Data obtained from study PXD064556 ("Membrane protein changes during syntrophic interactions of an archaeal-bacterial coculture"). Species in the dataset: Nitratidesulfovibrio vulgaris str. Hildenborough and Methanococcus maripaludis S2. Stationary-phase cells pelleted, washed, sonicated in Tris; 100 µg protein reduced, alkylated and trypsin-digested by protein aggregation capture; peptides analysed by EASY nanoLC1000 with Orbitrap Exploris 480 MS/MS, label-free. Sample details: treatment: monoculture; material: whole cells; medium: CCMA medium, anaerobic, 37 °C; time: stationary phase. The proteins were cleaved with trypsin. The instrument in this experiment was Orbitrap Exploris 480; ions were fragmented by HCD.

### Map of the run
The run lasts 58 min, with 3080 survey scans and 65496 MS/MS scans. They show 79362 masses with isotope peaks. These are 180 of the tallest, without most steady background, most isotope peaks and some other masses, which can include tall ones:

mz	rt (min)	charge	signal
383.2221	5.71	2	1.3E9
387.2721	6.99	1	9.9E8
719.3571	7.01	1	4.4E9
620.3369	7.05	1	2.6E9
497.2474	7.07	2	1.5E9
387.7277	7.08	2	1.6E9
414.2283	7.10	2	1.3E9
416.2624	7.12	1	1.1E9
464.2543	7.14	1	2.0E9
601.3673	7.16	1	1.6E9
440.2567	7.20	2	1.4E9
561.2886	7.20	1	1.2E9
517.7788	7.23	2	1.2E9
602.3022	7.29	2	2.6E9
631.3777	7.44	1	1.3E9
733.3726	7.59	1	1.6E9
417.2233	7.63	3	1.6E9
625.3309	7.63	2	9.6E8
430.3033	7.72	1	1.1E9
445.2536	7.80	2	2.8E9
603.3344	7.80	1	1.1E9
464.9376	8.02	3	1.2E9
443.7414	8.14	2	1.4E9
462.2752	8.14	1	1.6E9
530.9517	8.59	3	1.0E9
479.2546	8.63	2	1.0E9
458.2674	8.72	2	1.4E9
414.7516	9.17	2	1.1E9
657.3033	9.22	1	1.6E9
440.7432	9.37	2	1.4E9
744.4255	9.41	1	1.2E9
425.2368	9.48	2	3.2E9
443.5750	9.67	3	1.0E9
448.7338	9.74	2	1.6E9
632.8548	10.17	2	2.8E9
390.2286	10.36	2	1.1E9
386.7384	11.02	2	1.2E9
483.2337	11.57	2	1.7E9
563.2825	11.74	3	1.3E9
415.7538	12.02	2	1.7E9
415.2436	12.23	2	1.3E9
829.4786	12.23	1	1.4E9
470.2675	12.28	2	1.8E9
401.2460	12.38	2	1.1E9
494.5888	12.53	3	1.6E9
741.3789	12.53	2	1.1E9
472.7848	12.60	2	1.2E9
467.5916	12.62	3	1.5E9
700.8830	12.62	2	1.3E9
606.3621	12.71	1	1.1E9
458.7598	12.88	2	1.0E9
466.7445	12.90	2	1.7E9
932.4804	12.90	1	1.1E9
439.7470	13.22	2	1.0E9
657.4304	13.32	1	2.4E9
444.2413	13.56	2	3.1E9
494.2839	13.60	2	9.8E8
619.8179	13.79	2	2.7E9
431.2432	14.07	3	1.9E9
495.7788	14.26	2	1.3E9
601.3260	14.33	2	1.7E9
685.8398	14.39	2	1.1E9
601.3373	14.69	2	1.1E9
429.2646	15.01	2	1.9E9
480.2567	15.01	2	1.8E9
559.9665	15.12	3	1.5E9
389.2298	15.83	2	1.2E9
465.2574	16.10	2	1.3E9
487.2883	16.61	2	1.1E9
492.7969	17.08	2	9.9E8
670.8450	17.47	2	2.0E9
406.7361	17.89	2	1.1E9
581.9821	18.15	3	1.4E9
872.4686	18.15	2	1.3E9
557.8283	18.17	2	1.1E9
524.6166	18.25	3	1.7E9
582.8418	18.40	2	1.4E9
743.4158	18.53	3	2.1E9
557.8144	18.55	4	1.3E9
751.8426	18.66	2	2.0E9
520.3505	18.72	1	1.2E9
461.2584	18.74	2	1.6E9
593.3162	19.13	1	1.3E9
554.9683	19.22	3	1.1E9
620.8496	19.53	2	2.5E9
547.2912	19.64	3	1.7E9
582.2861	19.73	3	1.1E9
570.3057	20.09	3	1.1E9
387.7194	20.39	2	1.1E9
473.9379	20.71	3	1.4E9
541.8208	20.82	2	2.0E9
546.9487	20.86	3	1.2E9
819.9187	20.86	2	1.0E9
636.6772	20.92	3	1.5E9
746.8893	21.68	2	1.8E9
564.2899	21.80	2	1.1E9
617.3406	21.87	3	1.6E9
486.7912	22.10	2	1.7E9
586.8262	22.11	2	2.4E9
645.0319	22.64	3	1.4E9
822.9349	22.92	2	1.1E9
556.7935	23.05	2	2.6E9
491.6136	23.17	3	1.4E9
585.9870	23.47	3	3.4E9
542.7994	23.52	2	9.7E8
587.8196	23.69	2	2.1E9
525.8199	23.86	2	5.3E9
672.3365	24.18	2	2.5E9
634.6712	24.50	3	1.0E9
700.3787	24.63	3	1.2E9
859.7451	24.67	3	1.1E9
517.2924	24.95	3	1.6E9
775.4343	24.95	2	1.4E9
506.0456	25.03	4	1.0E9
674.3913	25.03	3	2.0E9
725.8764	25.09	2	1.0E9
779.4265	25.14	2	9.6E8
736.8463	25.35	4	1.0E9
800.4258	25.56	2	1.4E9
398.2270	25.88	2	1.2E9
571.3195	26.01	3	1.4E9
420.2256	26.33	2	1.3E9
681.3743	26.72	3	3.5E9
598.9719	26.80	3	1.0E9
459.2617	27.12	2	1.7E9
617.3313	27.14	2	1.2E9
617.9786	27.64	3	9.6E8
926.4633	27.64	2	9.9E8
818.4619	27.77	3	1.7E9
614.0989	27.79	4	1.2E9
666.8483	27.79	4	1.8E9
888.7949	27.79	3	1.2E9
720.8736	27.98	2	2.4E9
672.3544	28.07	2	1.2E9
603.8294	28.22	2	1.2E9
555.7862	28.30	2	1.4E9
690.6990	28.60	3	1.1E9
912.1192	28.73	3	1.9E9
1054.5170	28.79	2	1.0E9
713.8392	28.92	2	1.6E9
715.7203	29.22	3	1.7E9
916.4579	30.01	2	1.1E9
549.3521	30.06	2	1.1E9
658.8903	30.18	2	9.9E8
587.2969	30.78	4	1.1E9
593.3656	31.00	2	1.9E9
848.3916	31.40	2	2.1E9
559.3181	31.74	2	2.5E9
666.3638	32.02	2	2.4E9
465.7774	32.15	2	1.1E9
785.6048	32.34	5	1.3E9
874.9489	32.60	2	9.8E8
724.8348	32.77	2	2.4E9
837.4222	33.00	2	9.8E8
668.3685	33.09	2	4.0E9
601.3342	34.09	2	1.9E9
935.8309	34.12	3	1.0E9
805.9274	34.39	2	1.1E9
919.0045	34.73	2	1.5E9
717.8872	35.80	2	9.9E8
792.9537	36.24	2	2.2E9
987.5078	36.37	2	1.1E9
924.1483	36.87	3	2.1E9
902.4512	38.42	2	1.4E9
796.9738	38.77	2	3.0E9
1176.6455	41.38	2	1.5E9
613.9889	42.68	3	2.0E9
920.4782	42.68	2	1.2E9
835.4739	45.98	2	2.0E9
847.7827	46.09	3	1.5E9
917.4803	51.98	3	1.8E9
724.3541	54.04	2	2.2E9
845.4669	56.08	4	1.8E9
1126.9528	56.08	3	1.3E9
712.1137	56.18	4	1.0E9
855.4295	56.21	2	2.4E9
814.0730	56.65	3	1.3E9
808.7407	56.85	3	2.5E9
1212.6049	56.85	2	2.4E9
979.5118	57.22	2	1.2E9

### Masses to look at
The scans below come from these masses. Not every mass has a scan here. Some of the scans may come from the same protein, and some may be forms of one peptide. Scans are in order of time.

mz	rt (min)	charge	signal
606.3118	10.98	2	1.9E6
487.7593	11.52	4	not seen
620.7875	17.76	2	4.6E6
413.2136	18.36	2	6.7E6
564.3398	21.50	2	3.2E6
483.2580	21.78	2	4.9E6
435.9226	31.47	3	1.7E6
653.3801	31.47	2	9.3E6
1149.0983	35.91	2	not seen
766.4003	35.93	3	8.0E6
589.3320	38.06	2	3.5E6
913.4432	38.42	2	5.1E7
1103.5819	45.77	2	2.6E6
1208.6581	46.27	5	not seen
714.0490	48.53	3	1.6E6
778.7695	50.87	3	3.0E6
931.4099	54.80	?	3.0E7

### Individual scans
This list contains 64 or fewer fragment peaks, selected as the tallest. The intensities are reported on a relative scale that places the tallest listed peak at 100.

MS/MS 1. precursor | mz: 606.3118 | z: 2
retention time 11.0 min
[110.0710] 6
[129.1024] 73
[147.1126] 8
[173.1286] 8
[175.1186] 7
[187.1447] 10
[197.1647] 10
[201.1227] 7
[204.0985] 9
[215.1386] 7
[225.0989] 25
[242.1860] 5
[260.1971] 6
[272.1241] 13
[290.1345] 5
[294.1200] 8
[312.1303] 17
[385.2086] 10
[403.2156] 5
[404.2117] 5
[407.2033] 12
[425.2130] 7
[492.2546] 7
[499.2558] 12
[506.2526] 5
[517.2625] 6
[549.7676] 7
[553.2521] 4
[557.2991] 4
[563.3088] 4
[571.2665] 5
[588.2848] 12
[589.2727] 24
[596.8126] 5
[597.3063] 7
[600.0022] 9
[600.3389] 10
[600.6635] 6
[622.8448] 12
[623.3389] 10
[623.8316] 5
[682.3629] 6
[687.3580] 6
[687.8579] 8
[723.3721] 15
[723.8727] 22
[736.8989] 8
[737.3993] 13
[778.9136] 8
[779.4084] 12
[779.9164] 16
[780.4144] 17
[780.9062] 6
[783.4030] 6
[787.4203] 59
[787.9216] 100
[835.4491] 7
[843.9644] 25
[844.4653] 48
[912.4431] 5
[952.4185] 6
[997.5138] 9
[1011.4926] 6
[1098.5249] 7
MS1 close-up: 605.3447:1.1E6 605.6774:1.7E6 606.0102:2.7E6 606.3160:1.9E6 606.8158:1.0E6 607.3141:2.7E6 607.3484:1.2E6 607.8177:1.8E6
Peak identities:
147.1126  y1
260.1971  y2
1011.4926  y8
506.2526  y8^2+
1098.5249  y9
549.7676  y9^2+
201.1227  b2
952.4185  b8
129.1024  y1-H2O
242.1860  y2-H2O
173.1286  a2
597.3063  precursor-H2O^2+
First choice: ISSYEKEDLK
Posterior probability: 0.90
Other candidates: nothing close
Protein: Prephenate dehydrogenase (tyrA, Q6LX39)

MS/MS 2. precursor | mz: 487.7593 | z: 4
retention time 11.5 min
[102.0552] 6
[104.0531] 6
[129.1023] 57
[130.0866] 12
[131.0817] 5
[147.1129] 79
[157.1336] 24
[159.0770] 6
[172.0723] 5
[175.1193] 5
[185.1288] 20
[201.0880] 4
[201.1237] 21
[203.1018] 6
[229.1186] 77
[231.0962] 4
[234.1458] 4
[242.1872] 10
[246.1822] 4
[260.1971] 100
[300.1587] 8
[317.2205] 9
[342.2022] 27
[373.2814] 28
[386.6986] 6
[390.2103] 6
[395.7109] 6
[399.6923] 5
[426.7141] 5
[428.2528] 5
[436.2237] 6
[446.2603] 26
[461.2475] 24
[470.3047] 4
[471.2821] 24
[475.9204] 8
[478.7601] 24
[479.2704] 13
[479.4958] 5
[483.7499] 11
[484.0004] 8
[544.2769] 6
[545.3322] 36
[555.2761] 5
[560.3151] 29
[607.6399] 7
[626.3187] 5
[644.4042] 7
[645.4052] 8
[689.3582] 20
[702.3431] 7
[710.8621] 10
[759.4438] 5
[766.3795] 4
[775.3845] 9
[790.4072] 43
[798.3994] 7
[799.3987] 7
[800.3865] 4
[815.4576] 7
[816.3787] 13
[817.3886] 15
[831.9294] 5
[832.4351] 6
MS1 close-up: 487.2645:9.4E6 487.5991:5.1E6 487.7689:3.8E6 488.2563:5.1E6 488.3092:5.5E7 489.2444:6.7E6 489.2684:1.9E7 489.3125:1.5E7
Peak identities: -
First choice: no peptide assigned
A peptide near this m/z would explain some peaks: ALTEVAQSR, 2+, precursor 487.77. Ions: y1 175.1193, b2 185.1288, y3 390.2103, y4 461.2475, y5 560.3151, y6 689.3582, y7 790.4072

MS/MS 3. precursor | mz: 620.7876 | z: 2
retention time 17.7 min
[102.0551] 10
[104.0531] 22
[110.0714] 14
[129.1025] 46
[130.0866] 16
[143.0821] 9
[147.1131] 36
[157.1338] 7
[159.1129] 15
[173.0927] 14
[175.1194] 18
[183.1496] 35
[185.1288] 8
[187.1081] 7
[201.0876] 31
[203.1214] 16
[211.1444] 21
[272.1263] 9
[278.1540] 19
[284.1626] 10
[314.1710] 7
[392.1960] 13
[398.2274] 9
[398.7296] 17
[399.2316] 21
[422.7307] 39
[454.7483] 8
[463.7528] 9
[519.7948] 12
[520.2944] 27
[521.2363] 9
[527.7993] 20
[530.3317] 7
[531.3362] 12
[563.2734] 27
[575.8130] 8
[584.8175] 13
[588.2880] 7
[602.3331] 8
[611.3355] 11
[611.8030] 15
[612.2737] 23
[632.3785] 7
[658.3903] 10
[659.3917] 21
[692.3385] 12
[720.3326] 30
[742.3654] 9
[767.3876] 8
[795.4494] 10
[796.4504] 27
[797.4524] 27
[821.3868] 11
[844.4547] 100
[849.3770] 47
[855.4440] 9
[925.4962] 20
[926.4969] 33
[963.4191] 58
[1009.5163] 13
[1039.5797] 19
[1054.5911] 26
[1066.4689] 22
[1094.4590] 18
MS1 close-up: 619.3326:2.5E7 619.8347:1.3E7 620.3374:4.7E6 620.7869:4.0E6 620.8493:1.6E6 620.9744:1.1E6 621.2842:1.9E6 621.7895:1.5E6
Peak identities:
147.1131  y1
278.1540  y2
392.1960  y3
521.2363  y4
563.2734  y9^2+
720.3326  b6
849.3770  b7
963.4191  b8
1094.4590  b9
129.1025  y1-H2O
130.0866  y1-NH3
692.3385  a6
1066.4689  a9
612.2737  precursor-NH3^2+
102.0551  imm. E
104.0531  imm. M
First choice: DRDSFVENMK
Posterior probability: 0.99
Other candidates: nothing close
Protein: Prephenate dehydrogenase (tyrA, Q6LX39)
Probable second peptide in the scan: AEIEHQLLER, 2+, precursor 619.33. Ions: y1 175.1194, b2 201.0876, b3 314.1710, y4 530.3317, y5 658.3903, y6 795.4494

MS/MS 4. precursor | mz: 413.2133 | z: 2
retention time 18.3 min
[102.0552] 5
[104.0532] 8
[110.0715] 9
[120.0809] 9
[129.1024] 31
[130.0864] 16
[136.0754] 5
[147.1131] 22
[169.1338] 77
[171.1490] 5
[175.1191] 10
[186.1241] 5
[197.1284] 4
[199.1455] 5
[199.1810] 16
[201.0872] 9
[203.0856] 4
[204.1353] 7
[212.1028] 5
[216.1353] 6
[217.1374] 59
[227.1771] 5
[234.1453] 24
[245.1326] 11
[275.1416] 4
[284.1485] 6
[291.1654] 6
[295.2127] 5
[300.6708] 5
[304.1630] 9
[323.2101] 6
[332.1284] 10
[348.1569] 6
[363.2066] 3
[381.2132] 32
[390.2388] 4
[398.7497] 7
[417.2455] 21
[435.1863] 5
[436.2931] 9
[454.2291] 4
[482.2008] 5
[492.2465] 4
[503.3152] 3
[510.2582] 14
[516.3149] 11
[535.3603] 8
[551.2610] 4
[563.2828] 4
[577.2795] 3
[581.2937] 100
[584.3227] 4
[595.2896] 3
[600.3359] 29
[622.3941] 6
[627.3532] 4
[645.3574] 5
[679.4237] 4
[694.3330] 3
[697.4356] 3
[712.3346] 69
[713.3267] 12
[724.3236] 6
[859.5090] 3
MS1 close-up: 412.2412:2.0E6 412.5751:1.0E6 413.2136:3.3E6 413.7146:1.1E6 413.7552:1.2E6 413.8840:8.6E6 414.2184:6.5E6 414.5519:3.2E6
Peak identities:
147.1131  y1
234.1453  y2
381.2132  y3
510.2582  y4
581.2937  y5
712.3346  y6
245.1326  b2
129.1024  y1-H2O
130.0864  y1-NH3
216.1353  y2-H2O
363.2066  y3-H2O
492.2465  y4-H2O
563.2828  y5-H2O
348.1569  y6-NH3^2+
217.1374  a2
201.0872  int(AE)
203.0856  int(MA)
332.1284  int(MAE)
435.1863  int(AEFS)
102.0552  imm. E
104.0532  imm. M
120.0809  imm. F
First choice: LMAEFSK
Posterior probability: 0.99
Other candidates: nothing close
Protein: Prephenate dehydrogenase (tyrA, Q6LX39)
Probable second peptide in the scan: GDAHTIEVLER, 3+, precursor 413.88. Ions: y1 175.1191, y2 304.1630, y3 417.2455, b5 482.2008, y4 516.3149, y5 645.3574, b7 724.3236

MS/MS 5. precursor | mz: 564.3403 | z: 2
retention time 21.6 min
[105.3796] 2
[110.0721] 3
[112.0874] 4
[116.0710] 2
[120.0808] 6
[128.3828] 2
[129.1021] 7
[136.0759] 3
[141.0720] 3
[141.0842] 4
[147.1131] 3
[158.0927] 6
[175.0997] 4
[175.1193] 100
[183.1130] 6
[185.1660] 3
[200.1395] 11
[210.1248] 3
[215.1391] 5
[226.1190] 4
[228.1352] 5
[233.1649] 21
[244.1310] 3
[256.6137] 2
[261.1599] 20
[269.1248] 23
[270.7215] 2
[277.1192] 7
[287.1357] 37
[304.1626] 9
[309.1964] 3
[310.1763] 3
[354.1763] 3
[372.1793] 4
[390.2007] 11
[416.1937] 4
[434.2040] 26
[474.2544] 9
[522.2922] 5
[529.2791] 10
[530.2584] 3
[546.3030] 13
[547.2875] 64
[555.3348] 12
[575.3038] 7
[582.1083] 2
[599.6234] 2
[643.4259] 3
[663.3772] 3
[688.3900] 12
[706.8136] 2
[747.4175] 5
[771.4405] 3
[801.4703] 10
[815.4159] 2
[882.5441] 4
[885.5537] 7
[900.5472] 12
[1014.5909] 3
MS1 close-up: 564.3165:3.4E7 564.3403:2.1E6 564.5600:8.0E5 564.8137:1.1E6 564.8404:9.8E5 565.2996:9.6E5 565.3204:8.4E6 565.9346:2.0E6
Peak identities:
147.1131  y1
474.2544  y4
575.3038  y5
688.3900  y6
801.4703  y7
900.5472  y8
228.1352  b2
129.1021  y1-H2O
210.1248  b2-H2O
309.1964  b3-H2O
310.1763  b3-NH3
200.1395  a2
555.3348  precursor-H2O^2+
First choice: QVVILTPTEK
Posterior probability: 0.95
Other candidates: nothing close
Protein: Prephenate dehydrogenase (tyrA, Q6LX39)

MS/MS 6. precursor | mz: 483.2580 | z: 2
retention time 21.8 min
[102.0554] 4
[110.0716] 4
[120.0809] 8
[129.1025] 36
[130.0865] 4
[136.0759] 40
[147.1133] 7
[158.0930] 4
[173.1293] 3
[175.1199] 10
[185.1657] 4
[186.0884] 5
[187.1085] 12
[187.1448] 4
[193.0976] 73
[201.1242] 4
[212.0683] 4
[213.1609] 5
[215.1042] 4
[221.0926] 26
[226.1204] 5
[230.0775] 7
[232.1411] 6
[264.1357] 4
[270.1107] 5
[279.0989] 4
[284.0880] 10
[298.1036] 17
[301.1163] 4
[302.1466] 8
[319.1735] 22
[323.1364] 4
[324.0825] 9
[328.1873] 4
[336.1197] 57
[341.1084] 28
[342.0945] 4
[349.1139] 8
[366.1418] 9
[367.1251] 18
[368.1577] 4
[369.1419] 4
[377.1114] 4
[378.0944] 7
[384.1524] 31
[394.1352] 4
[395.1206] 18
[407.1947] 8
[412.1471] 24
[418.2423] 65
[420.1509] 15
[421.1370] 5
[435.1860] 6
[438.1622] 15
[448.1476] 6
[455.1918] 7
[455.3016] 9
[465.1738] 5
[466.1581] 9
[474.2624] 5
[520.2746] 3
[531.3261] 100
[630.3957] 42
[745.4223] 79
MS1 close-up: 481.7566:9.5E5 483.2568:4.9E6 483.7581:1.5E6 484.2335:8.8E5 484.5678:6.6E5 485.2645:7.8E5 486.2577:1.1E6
Peak identities:
175.1199  y1
232.1411  y2
319.1735  y3
418.2423  y4
531.3261  y5
630.3957  y6
745.4223  y7
221.0926  b2
336.1197  b3
435.1860  b4
158.0930  y1-NH3
302.1466  y3-NH3
193.0976  a2
407.1947  a4
185.1657  int(VL-CO)
187.1085  int(VS)
213.1609  int(VL)
215.1042  int(DV)
279.0989  int(YD)
328.1873  int(DVL)
136.0759  imm. Y
First choice: GYDVLVSGR
Posterior probability: 0.75
Other candidates: GYDVIVSGR, 0.25
Protein: Prephenate dehydrogenase (tyrA, Q6LX39)

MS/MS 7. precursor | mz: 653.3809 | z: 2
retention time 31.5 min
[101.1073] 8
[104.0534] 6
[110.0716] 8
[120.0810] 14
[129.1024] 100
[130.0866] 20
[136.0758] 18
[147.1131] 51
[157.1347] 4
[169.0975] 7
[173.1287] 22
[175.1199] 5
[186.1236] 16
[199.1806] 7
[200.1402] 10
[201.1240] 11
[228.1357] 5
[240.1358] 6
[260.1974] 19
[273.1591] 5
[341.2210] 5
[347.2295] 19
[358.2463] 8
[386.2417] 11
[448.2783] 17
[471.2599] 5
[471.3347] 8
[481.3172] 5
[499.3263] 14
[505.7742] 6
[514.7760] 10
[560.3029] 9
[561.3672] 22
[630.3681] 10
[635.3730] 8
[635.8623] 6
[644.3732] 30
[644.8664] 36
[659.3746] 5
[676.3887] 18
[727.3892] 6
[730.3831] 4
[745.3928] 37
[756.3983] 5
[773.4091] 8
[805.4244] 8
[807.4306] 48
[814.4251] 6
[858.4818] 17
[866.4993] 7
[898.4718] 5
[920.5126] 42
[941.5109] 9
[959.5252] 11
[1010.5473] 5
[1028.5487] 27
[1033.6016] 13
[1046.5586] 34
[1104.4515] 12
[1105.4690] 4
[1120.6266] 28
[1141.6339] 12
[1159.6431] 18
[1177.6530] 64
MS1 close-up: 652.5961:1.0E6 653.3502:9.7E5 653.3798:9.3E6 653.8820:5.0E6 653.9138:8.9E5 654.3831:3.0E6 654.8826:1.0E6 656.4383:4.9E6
Peak identities:
147.1131  y1
260.1974  y2
347.2295  y3
448.2783  y4
561.3672  y5
676.3887  y6
807.4306  y7
920.5126  y8
1033.6016  y9
1120.6266  y10
1177.6530  y11
186.1236  b2
273.1591  b3
386.2417  b4
499.3263  b5
630.3681  b6
745.3928  b7
858.4818  b8
959.5252  b9
1046.5586  b10
1159.6431  b11
129.1024  y1-H2O
130.0866  y1-NH3
169.0975  b2-NH3
481.3172  b5-H2O
727.3892  b7-H2O
941.5109  b9-H2O
471.2599  b9-H2O^2+
1028.5487  b10-H2O
514.7760  b10-H2O^2+
1141.6339  b11-H2O
101.1073  a1
358.2463  a4
644.3732  precursor-H2O^2+
644.8664  precursor-NH3^2+
173.1287  int(SL-CO)
201.1240  int(SL)
104.0534  imm. M
First choice: KGSLLMDITSIK
Posterior probability: 0.99
Other candidates: nothing close
Protein: Prephenate dehydrogenase (tyrA, Q6LX39)

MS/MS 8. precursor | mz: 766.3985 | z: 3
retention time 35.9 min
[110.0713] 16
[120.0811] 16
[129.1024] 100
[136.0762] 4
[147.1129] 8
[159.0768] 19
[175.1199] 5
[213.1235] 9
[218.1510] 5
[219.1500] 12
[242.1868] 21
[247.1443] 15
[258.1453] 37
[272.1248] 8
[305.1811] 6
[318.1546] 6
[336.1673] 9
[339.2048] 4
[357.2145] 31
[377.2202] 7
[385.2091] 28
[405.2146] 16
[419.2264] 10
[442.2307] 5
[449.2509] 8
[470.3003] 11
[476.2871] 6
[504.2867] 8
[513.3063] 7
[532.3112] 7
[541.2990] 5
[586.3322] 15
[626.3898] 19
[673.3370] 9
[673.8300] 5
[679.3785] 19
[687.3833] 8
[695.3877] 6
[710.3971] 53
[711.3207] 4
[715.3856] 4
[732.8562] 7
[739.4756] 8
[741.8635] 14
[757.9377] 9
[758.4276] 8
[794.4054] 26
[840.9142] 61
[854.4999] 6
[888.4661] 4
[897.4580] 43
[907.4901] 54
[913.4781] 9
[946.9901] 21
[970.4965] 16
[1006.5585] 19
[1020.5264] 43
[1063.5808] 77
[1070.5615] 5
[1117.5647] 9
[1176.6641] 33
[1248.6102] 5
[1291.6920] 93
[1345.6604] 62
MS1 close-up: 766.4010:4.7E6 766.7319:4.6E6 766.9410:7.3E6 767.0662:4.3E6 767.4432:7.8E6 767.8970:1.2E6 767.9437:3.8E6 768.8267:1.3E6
Peak identities:
175.1199  y1
586.3322  y5
687.3833  y6
913.4781  y8
970.4965  y9
1117.5647  y10
1248.6102  y11
1345.6604  y12
673.3370  y12^2+
741.8635  y13^2+
840.9142  y15^2+
897.4580  y16^2+
946.9901  y17^2+
1020.5264  y18^2+
159.0768  b2
258.1453  b3
405.2146  b4
504.2867  b5
732.8562  y13-H2O^2+
377.2202  a4
476.2871  a5
318.1546  int(PTH-H2O)
336.1673  int(PTH)
449.2509  int(LPTH)
110.0713  imm. H
120.0811  imm. F
First choice: TGVFVLPTHPMFGPETPSLNR
Posterior probability: 0.99
Other candidates: nothing close
Protein: Prephenate dehydrogenase (tyrA, Q6LX39)
Probable second peptide in the scan: IKDLGVIDFLNSAK, 2+, precursor 766.94. Ions: y1 147.1129, y2 218.1510, b2 242.1868, y3 305.1811, b3 357.2145, y4 419.2264, b4 470.3003, y5 532.3112, b6 626.3898, y6 679.3785, b7 739.4756, y7 794.4054, b8 854.4999, y8 907.4901, y9 1006.5585, y10 1063.5808, y11 1176.6641, y12 1291.6920

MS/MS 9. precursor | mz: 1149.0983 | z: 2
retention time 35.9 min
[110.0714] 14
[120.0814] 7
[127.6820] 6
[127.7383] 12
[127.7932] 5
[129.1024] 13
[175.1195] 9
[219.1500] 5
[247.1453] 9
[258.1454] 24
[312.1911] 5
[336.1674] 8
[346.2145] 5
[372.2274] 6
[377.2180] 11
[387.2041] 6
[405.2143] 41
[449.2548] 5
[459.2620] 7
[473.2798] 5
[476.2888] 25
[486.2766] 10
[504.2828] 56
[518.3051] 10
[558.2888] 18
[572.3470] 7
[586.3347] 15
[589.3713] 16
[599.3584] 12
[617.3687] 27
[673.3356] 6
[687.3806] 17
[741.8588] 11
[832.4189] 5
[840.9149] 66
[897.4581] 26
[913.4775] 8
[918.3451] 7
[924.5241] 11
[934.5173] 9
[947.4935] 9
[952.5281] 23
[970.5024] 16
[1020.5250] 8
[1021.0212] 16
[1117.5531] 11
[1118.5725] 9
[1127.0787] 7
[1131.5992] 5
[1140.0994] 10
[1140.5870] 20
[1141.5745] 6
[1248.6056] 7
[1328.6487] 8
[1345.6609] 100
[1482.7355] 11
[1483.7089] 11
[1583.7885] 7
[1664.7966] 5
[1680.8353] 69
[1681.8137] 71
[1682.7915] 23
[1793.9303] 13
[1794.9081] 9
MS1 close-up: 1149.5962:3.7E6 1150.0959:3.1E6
Same neutral mass as scan 8, in a different charge state and at about the same time. The peaks in common include that scan's y9, y11, y12, y12^2+, y13^2+, y15^2+, y16^2+ and y18^2+.
Peak identities:
175.1195  y1
586.3347  y5
687.3806  y6
913.4775  y8
970.5024  y9
1248.6056  y11
1345.6609  y12
673.3356  y12^2+
741.8588  y13^2+
1680.8353  y15
840.9149  y15^2+
897.4581  y16^2+
1020.5250  y18^2+
258.1454  b3
405.2143  b4
504.2828  b5
617.3687  b6
952.5281  b9
387.2041  b4-H2O
486.2766  b5-H2O
599.3584  b6-H2O
934.5173  b9-H2O
377.2180  a4
476.2888  a5
589.3713  a6
1140.0994  precursor-H2O^2+
1140.5870  precursor-NH3^2+
219.1500  int(VF-CO)
247.1453  int(VF)
312.1911  int(LPT)
336.1674  int(PTH)
346.2145  int(VFV)
449.2548  int(LPTH)
110.0714  imm. H
120.0814  imm. F
1021.0212  y18^2+ 13C
First choice: TGVFVLPTHPMFGPETPSLNR
Posterior probability: 0.99
Other candidates: nothing close
Protein: Prephenate dehydrogenase (tyrA, Q6LX39)

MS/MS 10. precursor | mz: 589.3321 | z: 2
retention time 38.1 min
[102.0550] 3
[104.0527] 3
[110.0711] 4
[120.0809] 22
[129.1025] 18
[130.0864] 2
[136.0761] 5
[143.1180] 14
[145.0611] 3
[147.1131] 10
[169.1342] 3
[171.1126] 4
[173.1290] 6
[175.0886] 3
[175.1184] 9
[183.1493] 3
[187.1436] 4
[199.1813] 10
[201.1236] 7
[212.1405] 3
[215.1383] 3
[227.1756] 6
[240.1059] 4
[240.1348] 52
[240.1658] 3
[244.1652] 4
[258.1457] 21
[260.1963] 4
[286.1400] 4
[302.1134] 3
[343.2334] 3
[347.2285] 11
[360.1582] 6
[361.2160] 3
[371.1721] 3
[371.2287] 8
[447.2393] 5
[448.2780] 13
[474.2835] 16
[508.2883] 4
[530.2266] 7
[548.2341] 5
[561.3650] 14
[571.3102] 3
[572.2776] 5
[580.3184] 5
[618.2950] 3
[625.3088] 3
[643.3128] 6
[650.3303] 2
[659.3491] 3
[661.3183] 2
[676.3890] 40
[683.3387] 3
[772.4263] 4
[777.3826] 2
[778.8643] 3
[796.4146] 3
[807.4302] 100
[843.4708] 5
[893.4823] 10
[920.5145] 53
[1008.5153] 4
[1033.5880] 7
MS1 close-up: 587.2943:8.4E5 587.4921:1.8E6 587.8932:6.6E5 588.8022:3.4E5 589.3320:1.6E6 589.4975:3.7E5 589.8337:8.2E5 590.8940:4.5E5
Against scan 7, the neutral mass is about 128.10 Da lighter. Shared peaks include scan 7's y1, y2, y3, y4, y5, y6, y7 and y8. Shifted by that mass: that scan's b3 to 145.0611 (b2 here), b4 to 258.1457 (b3 here), b5 to 371.2287 (b4 here).
Peak identities:
147.1131  y1
260.1963  y2
347.2285  y3
448.2780  y4
561.3650  y5
676.3890  y6
807.4302  y7
920.5145  y8
145.0611  b2
258.1457  b3
371.2287  b4
129.1025  y1-H2O
130.0864  y1-NH3
240.1348  b3-H2O
343.2334  a4
580.3184  precursor-H2O^2+
173.1290  int(SL-CO)
187.1436  int(IT-CO)
199.1813  int(LL-CO)
201.1236  int(SL)
215.1383  int(IT)
227.1756  int(LL)
360.1582  int(LMD)
104.0527  imm. M
First choice: GSLLMDITSIK
Posterior probability: 0.99
Other candidates: nothing close
Protein: Prephenate dehydrogenase (tyrA, Q6LX39)

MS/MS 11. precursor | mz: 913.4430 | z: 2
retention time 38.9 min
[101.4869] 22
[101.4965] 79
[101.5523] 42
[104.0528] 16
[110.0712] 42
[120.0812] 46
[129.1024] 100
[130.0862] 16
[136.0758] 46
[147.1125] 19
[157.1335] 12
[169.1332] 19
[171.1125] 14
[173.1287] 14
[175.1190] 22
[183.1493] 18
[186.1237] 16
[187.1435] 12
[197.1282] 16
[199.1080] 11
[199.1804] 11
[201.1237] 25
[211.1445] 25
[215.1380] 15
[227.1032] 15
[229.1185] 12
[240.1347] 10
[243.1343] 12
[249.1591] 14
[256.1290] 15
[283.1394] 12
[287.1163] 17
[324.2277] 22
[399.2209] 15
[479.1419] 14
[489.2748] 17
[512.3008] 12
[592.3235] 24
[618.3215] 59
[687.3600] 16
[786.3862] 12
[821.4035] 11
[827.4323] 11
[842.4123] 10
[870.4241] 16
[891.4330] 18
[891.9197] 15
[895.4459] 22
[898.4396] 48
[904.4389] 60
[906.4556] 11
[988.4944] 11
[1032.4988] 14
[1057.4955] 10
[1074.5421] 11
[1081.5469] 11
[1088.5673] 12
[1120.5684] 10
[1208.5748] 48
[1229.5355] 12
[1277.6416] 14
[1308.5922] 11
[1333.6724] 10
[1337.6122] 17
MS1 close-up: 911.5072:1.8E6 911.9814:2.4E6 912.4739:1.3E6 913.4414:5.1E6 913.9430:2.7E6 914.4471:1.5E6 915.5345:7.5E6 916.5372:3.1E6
Peak identities: -
First choice: no peptide assigned

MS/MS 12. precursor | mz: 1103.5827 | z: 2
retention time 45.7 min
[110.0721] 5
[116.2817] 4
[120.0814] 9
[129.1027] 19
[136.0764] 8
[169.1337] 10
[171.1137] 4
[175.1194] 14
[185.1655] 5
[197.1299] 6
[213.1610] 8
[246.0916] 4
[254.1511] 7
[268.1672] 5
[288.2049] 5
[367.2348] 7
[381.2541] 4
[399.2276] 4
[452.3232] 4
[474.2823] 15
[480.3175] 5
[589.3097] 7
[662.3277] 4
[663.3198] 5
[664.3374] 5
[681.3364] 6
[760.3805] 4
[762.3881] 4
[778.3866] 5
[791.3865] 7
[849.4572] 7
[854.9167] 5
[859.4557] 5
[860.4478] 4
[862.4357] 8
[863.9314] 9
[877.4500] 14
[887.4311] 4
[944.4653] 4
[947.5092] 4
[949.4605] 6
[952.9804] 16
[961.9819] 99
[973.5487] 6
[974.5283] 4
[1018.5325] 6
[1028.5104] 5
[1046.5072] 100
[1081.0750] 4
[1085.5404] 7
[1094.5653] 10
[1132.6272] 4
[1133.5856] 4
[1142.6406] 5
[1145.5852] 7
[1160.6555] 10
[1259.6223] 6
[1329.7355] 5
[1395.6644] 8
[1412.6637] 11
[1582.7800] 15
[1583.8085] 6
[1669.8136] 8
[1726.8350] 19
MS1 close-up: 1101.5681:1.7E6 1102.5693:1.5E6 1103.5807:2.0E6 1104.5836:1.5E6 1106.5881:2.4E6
Peak identities: -
First choice: unassigned

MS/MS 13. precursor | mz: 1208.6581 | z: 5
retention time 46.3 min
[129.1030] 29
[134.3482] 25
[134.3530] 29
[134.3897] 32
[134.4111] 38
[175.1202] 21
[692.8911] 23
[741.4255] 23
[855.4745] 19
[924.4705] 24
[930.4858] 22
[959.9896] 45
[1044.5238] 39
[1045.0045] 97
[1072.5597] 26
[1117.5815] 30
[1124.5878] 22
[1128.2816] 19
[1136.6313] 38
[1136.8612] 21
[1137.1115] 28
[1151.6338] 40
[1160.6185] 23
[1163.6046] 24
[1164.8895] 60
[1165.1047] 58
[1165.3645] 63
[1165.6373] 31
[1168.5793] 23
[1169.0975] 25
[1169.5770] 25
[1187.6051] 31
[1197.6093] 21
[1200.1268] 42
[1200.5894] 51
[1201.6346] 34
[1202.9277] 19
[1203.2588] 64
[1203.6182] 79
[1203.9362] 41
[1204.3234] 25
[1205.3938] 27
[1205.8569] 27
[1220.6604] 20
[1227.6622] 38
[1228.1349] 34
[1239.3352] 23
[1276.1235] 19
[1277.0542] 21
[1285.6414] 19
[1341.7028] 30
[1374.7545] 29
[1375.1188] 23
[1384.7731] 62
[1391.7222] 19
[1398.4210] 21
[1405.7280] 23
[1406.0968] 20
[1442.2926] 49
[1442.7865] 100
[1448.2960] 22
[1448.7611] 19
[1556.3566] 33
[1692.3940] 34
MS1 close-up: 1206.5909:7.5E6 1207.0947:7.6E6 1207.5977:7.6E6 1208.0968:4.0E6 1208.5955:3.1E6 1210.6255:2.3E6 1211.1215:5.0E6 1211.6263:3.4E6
Peak identities: -
First choice: unidentified

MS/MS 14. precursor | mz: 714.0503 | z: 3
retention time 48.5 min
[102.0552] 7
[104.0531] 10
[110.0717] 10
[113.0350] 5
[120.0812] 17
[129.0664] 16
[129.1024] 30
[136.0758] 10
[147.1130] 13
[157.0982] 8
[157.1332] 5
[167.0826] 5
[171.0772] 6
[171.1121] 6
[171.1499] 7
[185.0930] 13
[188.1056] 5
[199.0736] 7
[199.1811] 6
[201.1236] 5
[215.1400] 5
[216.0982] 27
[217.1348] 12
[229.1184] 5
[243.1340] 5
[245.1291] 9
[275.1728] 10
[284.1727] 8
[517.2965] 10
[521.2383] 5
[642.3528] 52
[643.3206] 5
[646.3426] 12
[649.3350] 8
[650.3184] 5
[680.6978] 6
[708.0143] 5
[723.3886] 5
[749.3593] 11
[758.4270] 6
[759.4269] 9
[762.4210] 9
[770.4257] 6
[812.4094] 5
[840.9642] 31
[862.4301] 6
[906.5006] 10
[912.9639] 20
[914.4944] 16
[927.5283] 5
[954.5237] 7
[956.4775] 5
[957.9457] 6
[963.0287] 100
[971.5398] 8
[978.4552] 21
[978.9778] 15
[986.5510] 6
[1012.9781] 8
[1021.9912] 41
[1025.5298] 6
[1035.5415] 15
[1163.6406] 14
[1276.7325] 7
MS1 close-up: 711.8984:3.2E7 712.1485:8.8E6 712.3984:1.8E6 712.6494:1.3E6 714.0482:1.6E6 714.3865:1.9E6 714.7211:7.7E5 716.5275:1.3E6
Peak identities:
147.1130  y1
275.1728  y3
517.2965  y5
646.3426  y6
759.4269  y7
906.5006  y8
1035.5415  y9
1163.6406  y10
1276.7325  y11
840.9642  y14^2+
914.4944  y15^2+
963.0287  y16^2+
642.3528  y16^3+
216.0982  b2
129.1024  y1-H2O
201.1236  y2-NH3
758.4270  y13-H2O^2+
954.5237  y16-NH3^2+
199.0736  b2-NH3
188.1056  a2
129.0664  int(GA)
215.1400  int(LE-CO)
217.1348  int(PF-CO)
243.1340  int(LE)
245.1291  int(PF)
521.2383  int(PFFE)
649.3350  int(PFFEK)
762.4210  int(PFFEKI)
102.0552  imm. E
120.0812  imm. F
First choice: TNPFFEKIKEFLEIEGAK
Posterior probability: 0.99
Other candidates: nothing close
Protein: Prephenate dehydrogenase (tyrA, Q6LX39)

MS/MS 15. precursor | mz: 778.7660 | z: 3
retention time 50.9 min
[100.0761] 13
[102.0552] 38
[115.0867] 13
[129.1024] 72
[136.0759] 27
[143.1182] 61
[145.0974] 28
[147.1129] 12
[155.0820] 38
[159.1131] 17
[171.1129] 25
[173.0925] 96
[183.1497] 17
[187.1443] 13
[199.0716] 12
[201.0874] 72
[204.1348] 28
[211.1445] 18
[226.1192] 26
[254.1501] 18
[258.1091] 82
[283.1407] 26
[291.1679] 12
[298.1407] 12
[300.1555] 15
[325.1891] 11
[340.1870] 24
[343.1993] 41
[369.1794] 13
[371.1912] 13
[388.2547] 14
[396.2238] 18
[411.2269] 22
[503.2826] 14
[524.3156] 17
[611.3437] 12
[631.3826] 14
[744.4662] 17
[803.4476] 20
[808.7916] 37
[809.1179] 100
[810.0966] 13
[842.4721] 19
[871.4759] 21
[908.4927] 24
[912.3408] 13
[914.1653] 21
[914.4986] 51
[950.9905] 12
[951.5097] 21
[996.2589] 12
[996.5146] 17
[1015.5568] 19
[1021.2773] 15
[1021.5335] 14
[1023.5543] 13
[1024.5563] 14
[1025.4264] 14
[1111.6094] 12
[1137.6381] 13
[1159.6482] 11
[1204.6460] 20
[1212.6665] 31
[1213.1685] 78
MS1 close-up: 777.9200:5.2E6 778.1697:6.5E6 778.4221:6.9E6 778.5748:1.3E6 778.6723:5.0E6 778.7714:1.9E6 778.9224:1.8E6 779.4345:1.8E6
Peak identities: -
First choice: not identified
A peptide near this m/z would explain some peaks: AEGIESVPANLKAALDELENNSVLKDALGK, 4+, precursor 777.92. Ions: y1 147.1129, b2 201.0874, y2 204.1348, b3 258.1091, b4 371.1912, y4 388.2547, y5 503.2826, y7 744.4662

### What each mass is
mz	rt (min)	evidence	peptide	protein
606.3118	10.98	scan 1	ISSYEKEDLK	tyrA
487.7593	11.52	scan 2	unassigned	-
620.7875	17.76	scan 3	DRDSFVENMK	tyrA
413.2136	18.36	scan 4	LMAEFSK	tyrA
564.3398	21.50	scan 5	QVVILTPTEK	tyrA
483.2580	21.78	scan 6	GYDVLVSGR (I or L uncertain)	tyrA
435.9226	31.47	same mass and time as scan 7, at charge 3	KGSLLMDITSIK	tyrA
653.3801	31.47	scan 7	KGSLLMDITSIK	tyrA
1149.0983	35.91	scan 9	TGVFVLPTHPMFGPETPSLNR	tyrA
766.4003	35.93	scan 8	TGVFVLPTHPMFGPETPSLNR	tyrA
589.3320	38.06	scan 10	GSLLMDITSIK	tyrA
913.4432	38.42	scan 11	unassigned	-
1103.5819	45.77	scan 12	unassigned	-
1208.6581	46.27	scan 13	unassigned	-
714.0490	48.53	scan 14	TNPFFEKIKEFLEIEGAK	tyrA
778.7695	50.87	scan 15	unassigned	-
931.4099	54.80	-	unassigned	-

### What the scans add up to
- Scans 1, 3, 4, 5, 6, 7, 8, 9, 10 and 14: 9 peptides of Prephenate dehydrogenase (tyrA, Q6LX39). These scans cover residues 24-32, 84-95, 101-138, 141-158, 257-266 and 412-421 of its 440 residues.